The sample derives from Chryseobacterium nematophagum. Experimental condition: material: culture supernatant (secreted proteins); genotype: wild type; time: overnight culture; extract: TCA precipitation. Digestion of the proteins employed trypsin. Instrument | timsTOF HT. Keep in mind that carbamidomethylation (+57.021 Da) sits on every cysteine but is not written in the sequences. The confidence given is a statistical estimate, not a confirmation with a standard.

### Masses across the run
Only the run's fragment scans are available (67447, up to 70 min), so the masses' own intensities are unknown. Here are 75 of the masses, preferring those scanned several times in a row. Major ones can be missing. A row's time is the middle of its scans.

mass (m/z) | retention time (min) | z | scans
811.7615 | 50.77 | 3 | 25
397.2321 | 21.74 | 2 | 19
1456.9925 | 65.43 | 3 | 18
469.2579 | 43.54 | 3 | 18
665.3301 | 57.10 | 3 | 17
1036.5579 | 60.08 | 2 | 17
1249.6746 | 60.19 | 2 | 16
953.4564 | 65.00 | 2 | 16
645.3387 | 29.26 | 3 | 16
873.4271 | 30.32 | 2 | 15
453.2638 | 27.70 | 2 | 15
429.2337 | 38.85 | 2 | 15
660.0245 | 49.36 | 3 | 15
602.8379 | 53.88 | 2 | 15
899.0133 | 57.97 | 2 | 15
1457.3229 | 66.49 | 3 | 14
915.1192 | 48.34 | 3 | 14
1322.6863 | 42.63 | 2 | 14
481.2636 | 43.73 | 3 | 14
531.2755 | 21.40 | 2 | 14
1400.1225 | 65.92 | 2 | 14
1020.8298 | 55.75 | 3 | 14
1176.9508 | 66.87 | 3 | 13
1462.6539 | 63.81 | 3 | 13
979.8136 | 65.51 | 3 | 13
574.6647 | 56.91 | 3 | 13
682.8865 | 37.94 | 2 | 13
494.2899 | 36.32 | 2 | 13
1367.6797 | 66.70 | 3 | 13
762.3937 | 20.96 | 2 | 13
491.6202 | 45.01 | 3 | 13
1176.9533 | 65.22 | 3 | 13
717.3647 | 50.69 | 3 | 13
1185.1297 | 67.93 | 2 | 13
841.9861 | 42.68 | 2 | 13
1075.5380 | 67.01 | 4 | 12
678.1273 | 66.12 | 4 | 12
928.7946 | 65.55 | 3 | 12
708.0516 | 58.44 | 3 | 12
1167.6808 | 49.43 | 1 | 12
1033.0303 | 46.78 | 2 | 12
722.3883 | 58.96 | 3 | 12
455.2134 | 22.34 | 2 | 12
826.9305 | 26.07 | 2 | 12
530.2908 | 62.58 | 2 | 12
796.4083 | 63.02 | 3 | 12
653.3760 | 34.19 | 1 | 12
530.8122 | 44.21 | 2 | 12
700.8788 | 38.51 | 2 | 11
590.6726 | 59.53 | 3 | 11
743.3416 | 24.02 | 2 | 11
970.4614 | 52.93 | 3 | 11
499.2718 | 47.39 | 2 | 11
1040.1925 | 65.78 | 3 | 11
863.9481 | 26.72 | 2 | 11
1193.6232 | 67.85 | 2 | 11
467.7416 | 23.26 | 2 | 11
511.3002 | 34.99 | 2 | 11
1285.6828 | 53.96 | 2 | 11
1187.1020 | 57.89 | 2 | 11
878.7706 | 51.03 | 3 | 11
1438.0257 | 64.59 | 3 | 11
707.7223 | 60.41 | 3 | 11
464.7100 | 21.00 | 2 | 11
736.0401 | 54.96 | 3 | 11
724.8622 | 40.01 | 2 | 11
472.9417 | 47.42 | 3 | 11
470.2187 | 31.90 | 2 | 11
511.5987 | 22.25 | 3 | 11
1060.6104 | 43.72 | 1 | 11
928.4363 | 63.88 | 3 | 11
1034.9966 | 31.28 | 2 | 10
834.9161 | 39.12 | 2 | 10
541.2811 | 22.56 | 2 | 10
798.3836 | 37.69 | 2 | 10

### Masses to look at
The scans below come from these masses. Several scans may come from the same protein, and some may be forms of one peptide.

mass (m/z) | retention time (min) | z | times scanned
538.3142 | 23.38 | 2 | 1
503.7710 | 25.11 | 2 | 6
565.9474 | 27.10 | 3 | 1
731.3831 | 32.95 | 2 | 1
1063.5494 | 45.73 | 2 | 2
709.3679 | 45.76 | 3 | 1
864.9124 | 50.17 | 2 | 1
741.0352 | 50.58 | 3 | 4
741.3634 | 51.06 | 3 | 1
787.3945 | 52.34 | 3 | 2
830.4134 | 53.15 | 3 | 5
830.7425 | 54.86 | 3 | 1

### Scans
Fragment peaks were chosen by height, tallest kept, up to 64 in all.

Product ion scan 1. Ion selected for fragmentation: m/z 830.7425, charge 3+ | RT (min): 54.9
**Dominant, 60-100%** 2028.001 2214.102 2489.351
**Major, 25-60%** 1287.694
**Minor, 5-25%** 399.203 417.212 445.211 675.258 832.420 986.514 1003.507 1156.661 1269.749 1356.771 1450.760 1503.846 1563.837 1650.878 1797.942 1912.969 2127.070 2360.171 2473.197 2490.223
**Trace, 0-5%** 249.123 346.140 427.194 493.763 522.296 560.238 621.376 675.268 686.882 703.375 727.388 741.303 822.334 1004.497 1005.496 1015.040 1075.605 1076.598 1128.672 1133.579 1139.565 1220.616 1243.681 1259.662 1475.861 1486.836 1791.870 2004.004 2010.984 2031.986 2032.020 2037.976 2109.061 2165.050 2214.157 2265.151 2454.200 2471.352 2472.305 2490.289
Leading candidate: EFSVDDFSLYPNPAKN[Deamidated]ELYLK
Estimated confidence: 0.80
Alternatives: EFSVDDFSLYPN[Deamidated]PAKNELYLK, probability 0.10
The peaks do not settle the modification site.
Source protein: Aminopeptidase N (D1632_13225, A0A3M7L965)
Marked peaks (top candidate):
mz,ion
249.12,a2
346.14,b3-H2O
445.21,b4-H2O
560.24,b5-H2O
675.26,b6-H2O
822.33,b7-H2O
1005.50,y17-H2O²⁺
1076.60,y9
1287.69,y11
1450.76,y12
1563.84,y13
1650.88,y14
1797.94,y15
1912.97,y16
2010.98,y17-NH3
2028.00,y17
2109.06,y18-H2O
2127.07,y18
2214.10,y19
2490.22,p

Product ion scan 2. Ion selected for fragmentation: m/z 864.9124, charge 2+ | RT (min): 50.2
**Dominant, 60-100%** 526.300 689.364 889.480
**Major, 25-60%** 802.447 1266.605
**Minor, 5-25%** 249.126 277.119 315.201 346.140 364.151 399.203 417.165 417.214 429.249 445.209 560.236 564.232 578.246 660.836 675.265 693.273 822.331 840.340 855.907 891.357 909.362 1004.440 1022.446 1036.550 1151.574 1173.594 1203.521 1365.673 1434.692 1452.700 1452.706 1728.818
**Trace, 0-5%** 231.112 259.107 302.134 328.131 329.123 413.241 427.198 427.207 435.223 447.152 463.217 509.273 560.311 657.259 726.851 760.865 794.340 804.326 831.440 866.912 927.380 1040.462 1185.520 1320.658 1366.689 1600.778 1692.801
Leading candidate: EFSVDDFSLYPNPAK
Estimated confidence: 0.99
Source protein: Aminopeptidase N (D1632_13225, A0A3M7L965)
Marked peaks:
mz,ion
249.13,a2
259.11,b2-H2O
277.12,b2
302.13,int. SVD
315.20,y3
346.14,b3-H2O
364.15,b3
417.17,int. SVDD
429.25,y4
435.22,a4
445.21,b4-H2O
463.22,b4
509.27,y5-NH3
526.30,y5
560.24,b5-H2O
578.25,b5
675.27,b6-H2O
689.36,y6
693.27,b6
726.85,y13²⁺
802.45,y7
822.33,b7-H2O
840.34,b7
855.91,p-H2O²⁺
889.48,y8
909.36,b8-H2O
927.38,b8
1022.45,b9-H2O
1036.55,y9
1040.46,b9
1151.57,y10
1185.52,b10-H2O
1203.52,b10
1266.61,y11
1365.67,y12
1434.69,y13-H2O
1452.70,y13
1728.82,p

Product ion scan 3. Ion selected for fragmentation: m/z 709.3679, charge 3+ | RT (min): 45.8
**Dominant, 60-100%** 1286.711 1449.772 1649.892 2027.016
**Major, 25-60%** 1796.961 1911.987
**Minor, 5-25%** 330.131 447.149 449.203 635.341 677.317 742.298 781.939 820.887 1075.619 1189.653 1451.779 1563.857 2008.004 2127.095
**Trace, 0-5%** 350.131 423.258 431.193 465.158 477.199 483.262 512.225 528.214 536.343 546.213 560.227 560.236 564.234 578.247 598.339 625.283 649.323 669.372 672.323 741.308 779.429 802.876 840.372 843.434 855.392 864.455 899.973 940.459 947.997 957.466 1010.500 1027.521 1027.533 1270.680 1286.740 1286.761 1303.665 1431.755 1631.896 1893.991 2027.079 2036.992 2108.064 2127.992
Leading candidate: VDDFSLYPNPAKNELYLK
Estimated confidence: 0.99
Source protein: Aminopeptidase N (D1632_13225, A0A3M7L965)
Marked peaks:
mz,ion
330.13,b3
423.26,y3
449.20,a4
465.16,int. DDFS
477.20,b4
536.34,y4
546.21,b5-H2O
564.23,b5
635.34,y11-NH3²⁺
649.32,a6
677.32,b6
779.43,y6
781.94,y13²⁺
840.37,b7
948.00,y16-NH3²⁺
1075.62,y9
1189.65,y10
1286.71,y11
1431.76,y12-H2O
1449.77,y12
1631.90,y14-H2O
1649.89,y14
1796.96,y15
1893.99,y16-H2O
1911.99,y16
2027.02,y17

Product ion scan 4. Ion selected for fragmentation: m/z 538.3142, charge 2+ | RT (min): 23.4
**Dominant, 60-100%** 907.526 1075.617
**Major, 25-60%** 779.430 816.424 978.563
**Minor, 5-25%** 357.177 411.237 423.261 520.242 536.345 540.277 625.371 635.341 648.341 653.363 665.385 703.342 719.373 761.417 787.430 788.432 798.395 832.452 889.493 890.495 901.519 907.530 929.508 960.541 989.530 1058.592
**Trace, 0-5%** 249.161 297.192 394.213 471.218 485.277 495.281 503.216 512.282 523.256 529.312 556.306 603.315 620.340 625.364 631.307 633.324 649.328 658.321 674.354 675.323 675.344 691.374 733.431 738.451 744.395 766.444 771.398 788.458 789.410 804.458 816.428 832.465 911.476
Relative to scan 3, this peptide measures about 1050.47 Da lighter. The peaks in common include that scan's y3, y4 and y6.
Leading candidate: PAKNELYLK
Estimated confidence: 0.99
Source protein: Aminopeptidase N (D1632_13225, A0A3M7L965)
Marked peaks:
mz,ion
297.19,b3
357.18,int. NEL
394.21,b4-NH3
411.24,b4
423.26,y3
512.28,a5
520.24,int. NELY
523.26,b5-NH3
529.31,p-H2O²⁺
536.35,y4
540.28,b5
625.36,a6
653.36,b6
665.39,y5
761.42,y6-H2O
779.43,y6
788.43,a7
816.42,b7
890.50,y7-NH3
901.52,a8
907.53,y7
929.51,b8
960.54,y8-H2O
978.56,y8
1075.62,p

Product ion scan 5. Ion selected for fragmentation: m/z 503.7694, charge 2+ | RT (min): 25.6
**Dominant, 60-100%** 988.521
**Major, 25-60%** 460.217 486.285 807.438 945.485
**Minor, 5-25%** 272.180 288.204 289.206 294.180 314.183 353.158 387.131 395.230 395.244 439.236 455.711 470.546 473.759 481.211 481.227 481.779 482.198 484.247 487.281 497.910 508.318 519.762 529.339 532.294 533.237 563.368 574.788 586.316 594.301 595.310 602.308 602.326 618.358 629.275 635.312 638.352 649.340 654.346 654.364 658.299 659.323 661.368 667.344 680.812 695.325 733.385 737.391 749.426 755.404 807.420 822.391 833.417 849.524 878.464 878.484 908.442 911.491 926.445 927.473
Leading candidate: QAGNQITFK
Estimated confidence: 0.99
Source protein: Aminopeptidase N (D1632_13225, A0A3M7L965)
Marked peaks:
mz,ion
294.18,y2
353.16,b4-H2O
395.23,y3
481.21,b5-H2O
482.20,b5-NH3
508.32,y4
594.30,b6-H2O
618.36,y5-H2O
733.39,y6-NH3
807.44,y7
878.46,y8

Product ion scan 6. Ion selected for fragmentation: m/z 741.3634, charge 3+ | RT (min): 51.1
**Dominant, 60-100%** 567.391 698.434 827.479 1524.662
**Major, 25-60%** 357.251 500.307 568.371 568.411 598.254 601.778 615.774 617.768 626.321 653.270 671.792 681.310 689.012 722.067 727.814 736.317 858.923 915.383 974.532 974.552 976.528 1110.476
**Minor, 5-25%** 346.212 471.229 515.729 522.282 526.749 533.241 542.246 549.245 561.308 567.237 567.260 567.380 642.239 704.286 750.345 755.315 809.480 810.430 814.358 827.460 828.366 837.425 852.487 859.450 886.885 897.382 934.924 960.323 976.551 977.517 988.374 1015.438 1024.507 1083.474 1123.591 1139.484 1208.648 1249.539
Leading candidate: ASQ[Deamidated]TQSHSSVSFFEMPLPIK
Estimated confidence: 0.45
Alternatives: ASQTQ[Deamidated]SHSSVSFFEMPLPIK, probability 0.40
The peaks do not settle the modification site.
Source protein: Aminopeptidase N (D1632_13225, A0A3M7L965)
Marked peaks (top candidate):
mz,ion
357.25,y3
471.23,int. EMPL
542.25,b11-H2O²⁺
561.31,y9²⁺
567.39,y5
615.77,b12-H2O²⁺
698.43,y6
809.48,y7-H2O
810.43,y7-NH3
827.48,y7
828.37,b15²⁺
897.38,b9-H2O
915.38,b9
974.53,y8
1083.47,b11-H2O
1208.65,y10
1524.66,b14

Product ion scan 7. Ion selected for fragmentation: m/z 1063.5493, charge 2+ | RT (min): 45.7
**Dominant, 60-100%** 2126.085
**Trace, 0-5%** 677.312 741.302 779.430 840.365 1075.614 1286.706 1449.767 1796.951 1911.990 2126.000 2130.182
The same neutral mass as scan 3, in a different charge state and at about the same time. Shared peaks include that scan's b6, b7, y6, y9, y11, y12, y15 and y16.
Leading candidate: VDDFSLYPNPAKNELYLK
Estimated confidence: 0.90
Source protein: Aminopeptidase N (D1632_13225, A0A3M7L965)
Marked peaks:
mz,ion
677.31,b6
779.43,y6
840.37,b7
1075.61,y9
1286.71,y11
1449.77,y12
1796.95,y15
1911.99,y16
2126.09,p

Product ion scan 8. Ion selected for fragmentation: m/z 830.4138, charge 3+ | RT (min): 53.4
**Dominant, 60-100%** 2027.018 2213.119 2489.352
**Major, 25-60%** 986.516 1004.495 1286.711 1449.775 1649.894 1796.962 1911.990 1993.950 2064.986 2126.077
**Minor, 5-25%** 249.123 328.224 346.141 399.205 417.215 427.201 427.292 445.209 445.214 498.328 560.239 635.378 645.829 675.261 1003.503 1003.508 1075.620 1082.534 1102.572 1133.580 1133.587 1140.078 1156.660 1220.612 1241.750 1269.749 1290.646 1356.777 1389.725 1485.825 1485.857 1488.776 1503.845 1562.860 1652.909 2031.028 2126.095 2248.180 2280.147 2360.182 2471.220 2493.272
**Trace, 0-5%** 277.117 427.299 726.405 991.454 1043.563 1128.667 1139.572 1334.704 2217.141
Against scan 7, this peptide measures about 363.14 Da heavier. Shared peaks include that scan's y9, y11, y12, y15 and y16.
Leading candidate: EFSVDDFSLYPNPAKNELYLK
Estimated confidence: 0.99
Source protein: Aminopeptidase N (D1632_13225, A0A3M7L965)
Marked peaks:
mz,ion
249.12,a2
277.12,b2
346.14,b3-H2O
445.21,b4-H2O
560.24,b5-H2O
675.26,b6-H2O
1075.62,y9
1286.71,y11
1449.78,y12
1562.86,y13
1649.89,y14
1796.96,y15
1911.99,y16
2027.02,y17
2126.08,y18
2213.12,y19
2360.18,y20
Probable second peptide in the scan: KLAASEKSEVIISFPNSEGILEK (3+, m/z 830.46): y9 986.52, y10 1133.59, b11 1156.66, y11 1220.61, b12 1269.75, b13 1356.78, b14 1503.85, y21 2248.18

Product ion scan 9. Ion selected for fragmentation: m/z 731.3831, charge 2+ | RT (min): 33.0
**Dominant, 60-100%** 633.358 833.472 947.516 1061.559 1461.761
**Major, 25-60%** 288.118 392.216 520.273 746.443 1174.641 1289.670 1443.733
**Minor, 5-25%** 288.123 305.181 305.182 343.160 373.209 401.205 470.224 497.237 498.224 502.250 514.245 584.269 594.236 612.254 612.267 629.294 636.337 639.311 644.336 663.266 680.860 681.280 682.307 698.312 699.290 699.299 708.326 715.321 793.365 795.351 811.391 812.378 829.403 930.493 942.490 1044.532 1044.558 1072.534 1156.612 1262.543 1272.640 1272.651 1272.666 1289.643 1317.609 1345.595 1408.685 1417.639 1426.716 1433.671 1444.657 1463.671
Leading candidate: TADLNNSLLQSTGK
Estimated confidence: 0.99
Source protein: Aminopeptidase N (D1632_13225, A0A3M7L965)
Marked peaks:
mz,ion
288.12,b3
305.18,y3
343.16,int. DLN
373.21,a4
392.22,y4
401.21,b4
497.24,b5-H2O
498.22,b5-NH3
520.27,y5
612.27,b6-NH3
629.29,b6
633.36,y6
636.34,y12-H2O²⁺
680.86,y13²⁺
698.31,b7-H2O
699.30,b7-NH3
746.44,y7
811.39,b8-H2O
812.38,b8-NH3
829.40,b8
833.47,y8
930.49,y9-NH3
942.49,b9
947.52,y9
1044.53,y10-NH3
1061.56,y10
1174.64,y11
1272.64,y12-NH3
1289.67,y12
1461.76,p

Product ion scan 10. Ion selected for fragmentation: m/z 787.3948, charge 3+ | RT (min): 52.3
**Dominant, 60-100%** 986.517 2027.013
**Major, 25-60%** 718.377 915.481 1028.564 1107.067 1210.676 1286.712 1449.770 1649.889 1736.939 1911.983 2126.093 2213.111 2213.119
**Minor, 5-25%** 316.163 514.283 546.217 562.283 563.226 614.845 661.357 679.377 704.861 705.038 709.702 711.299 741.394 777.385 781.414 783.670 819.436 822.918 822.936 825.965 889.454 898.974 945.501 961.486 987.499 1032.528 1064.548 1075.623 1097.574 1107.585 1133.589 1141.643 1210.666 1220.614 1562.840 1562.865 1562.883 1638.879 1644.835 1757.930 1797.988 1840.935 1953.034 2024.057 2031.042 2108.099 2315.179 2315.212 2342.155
Compared with scan 8, the neutral mass is about 129.06 Da lighter. Recurring here: that scan's y11, y12, y13, y14, y16, y17, y18 and y19.
Leading candidate: FSVDDFSLYPNPAKNELYLK
Estimated confidence: 0.99
Source protein: Aminopeptidase N (D1632_13225, A0A3M7L965)
Marked peaks:
mz,ion
316.16,b3-H2O
546.22,b5-H2O
711.30,b6
898.97,y15²⁺
1075.62,y9
1107.07,y19²⁺
1286.71,y11
1449.77,y12
1562.87,y13
1649.89,y14
1911.98,y16
2027.01,y17
2108.10,y18-H2O
2126.09,y18
2213.11,y19

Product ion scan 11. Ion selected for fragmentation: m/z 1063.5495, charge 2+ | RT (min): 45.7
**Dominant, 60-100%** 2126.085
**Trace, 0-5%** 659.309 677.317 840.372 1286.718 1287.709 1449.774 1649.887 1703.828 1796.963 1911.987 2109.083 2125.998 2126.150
The same precursor as scan 7 and at about the same time. The peaks in common include scan 7's b6, b7, y11, y12, y15 and y16.
Leading candidate: VDDFSLYPNPAKNELYLK
Estimated confidence: 0.90
Source protein: Aminopeptidase N (D1632_13225, A0A3M7L965)
Marked peaks:
mz,ion
659.31,b6-H2O
677.32,b6
840.37,b7
1286.72,y11
1449.77,y12
1649.89,y14
1703.83,b15
1796.96,y15
1911.99,y16
2126.09,p

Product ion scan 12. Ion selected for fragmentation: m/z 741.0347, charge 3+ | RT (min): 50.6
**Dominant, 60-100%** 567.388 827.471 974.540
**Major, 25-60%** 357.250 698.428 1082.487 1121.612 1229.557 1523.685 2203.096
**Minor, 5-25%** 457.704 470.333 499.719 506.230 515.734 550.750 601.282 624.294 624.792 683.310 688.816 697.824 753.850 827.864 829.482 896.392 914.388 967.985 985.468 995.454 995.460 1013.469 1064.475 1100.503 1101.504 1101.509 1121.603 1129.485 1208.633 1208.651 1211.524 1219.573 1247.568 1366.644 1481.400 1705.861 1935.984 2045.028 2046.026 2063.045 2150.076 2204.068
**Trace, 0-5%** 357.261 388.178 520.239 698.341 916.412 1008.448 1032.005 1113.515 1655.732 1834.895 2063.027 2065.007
Leading candidate: ASQTQSHSSVSFFEMPLPIK
Estimated confidence: 0.99
Source protein: Aminopeptidase N (D1632_13225, A0A3M7L965)
Marked peaks:
mz,ion
357.25,y3
388.18,b4
457.70,b9²⁺
470.33,y4
550.75,b11²⁺
567.39,y5
624.29,b12²⁺
624.79,b12²⁺ M+1
688.82,b13-H2O²⁺
697.82,b13²⁺
698.43,y6
827.47,y7
827.86,b15²⁺
896.39,b9-H2O
914.39,b9
967.99,y17²⁺
974.54,y8
985.47,a10
995.45,b10-H2O
1013.47,b10
1032.01,y18²⁺
1082.49,b11-H2O
1100.50,b11
1101.50,b11 M+1
1101.51,b11 M+1
1121.60,y9
1208.63,y10
1219.57,a12
1229.56,b12-H2O
1247.57,b12
1523.69,b14
1705.86,y15
2045.03,y18-H2O
2046.03,y18-NH3
2063.03,y18
2150.08,y19

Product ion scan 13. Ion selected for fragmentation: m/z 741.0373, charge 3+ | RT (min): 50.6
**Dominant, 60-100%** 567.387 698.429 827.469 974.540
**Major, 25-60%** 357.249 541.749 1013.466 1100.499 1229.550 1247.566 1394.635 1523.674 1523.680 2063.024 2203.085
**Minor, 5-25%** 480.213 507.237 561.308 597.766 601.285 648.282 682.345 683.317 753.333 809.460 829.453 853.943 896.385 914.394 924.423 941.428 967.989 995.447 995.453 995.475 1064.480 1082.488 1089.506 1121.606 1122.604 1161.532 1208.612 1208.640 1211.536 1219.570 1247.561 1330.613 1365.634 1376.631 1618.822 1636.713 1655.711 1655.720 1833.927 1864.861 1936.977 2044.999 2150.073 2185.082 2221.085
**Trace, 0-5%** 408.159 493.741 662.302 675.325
The same precursor as scan 12 and at about the same time. Shared peaks include that scan's y6, y7, y8, y9, y10, y17²⁺, y18 and y19.
Leading candidate: ASQTQSHSSVSFFEMPLPIK
Estimated confidence: 0.99
Source protein: Aminopeptidase N (D1632_13225, A0A3M7L965)
Marked peaks:
mz,ion
357.25,y3
408.16,int. FEM
507.24,b10²⁺
541.75,b11-H2O²⁺
561.31,y9²⁺
567.39,y5
698.43,y6
753.33,b14-H2O²⁺
809.46,y7-H2O
827.47,y7
896.39,b9-H2O
914.39,b9
924.42,b17-NH3²⁺
967.99,y17²⁺
974.54,y8
995.45,b10-H2O
1013.47,b10
1082.49,b11-H2O
1100.50,b11
1121.61,y9
1122.60,y9 M+1
1208.64,y10
1219.57,a12
1229.55,b12-H2O
1247.57,b12
1376.63,b13-H2O
1394.64,b13
1523.67,b14
1618.82,y14
1636.71,b15-H2O
1833.93,y16
1864.86,b17
2045.00,y18-H2O
2063.02,y18
2150.07,y19
2221.09,p

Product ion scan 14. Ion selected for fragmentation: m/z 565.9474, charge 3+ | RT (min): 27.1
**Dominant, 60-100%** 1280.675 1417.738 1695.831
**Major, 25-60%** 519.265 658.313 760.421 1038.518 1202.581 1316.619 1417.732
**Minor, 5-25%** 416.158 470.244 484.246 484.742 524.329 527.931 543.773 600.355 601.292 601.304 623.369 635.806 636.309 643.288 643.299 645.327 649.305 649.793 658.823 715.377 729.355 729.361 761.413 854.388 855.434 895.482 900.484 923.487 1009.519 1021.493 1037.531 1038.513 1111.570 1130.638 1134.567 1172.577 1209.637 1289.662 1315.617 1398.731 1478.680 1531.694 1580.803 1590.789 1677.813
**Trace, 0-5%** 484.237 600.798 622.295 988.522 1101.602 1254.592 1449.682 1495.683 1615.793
Leading candidate: DYHARPNLAYNYAK
Estimated confidence: 0.99
Source protein: Aminopeptidase N (D1632_13225, A0A3M7L965)
Marked peaks:
mz,ion
416.16,b3
484.24,b8²⁺
601.29,b10²⁺
643.30,b5
649.31,b11-H2O²⁺
649.79,b11-NH3²⁺
658.31,y5
729.36,y6
854.39,b7
1021.49,b9-NH3
1038.51,b9
1209.64,y10
1280.68,y11
1315.62,b11
1417.73,y12
1478.68,b12
1531.69,b13-H2O
1580.80,y13
1695.83,p

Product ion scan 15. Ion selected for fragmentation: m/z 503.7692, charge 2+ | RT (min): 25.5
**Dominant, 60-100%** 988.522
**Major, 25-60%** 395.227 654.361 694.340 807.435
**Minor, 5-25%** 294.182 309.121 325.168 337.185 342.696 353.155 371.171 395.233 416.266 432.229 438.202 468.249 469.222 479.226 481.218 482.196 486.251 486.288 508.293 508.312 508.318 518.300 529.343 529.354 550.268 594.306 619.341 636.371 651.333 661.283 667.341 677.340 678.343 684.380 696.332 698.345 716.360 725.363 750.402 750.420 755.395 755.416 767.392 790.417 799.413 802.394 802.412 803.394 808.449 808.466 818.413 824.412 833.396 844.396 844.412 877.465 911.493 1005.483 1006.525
The same precursor as scan 5 and at about the same time. The peaks in common include that scan's y2, y3, y4 and y7.
Leading candidate: QAGNQITFK
Estimated confidence: 0.99
Source protein: Aminopeptidase N (D1632_13225, A0A3M7L965)
Marked peaks:
mz,ion
294.18,y2
353.16,b4-H2O
371.17,b4
395.23,y3
481.22,b5-H2O
482.20,b5-NH3
508.31,y4
594.31,b6-H2O
619.34,y5-NH3
636.37,y5
696.33,b7-NH3
750.42,y6
790.42,y7-NH3
807.44,y7
1006.53,p

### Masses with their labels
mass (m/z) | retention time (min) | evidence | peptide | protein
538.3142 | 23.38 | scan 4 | PAKNELYLK | Aminopeptidase N (A0A3M7L965)
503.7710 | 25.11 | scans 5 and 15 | QAGNQITFK | Aminopeptidase N (A0A3M7L965)
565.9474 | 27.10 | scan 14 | DYHARPNLAYNYAK | Aminopeptidase N (A0A3M7L965)
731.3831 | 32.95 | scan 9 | TADLNNSLLQSTGK | Aminopeptidase N (A0A3M7L965)
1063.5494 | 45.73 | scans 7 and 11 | VDDFSLYPNPAKNELYLK | Aminopeptidase N (A0A3M7L965)
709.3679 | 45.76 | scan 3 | VDDFSLYPNPAKNELYLK | Aminopeptidase N (A0A3M7L965)
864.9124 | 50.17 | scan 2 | EFSVDDFSLYPNPAK | Aminopeptidase N (A0A3M7L965)
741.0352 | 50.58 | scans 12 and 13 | ASQTQSHSSVSFFEMPLPIK | Aminopeptidase N (A0A3M7L965)
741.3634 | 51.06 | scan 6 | ASQ[Deamidated]TQSHSSVSFFEMPLPIK (site uncertain) | Aminopeptidase N (A0A3M7L965)
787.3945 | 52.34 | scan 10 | FSVDDFSLYPNPAKNELYLK | Aminopeptidase N (A0A3M7L965)
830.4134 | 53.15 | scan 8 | EFSVDDFSLYPNPAKNELYLK | Aminopeptidase N (A0A3M7L965)
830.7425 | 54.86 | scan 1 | EFSVDDFSLYPNPAKN[Deamidated]ELYLK (site uncertain) | Aminopeptidase N (A0A3M7L965)

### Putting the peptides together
- Scans 1, 2, 3, 4, 5, 6, 7, 8, 9, 10, 11, 12, 13, 14 and 15: 9 peptides of Aminopeptidase N (D1632_13225, A0A3M7L965). These scans cover residues 431-458, 482-510 and 568-588 of its 641 residues.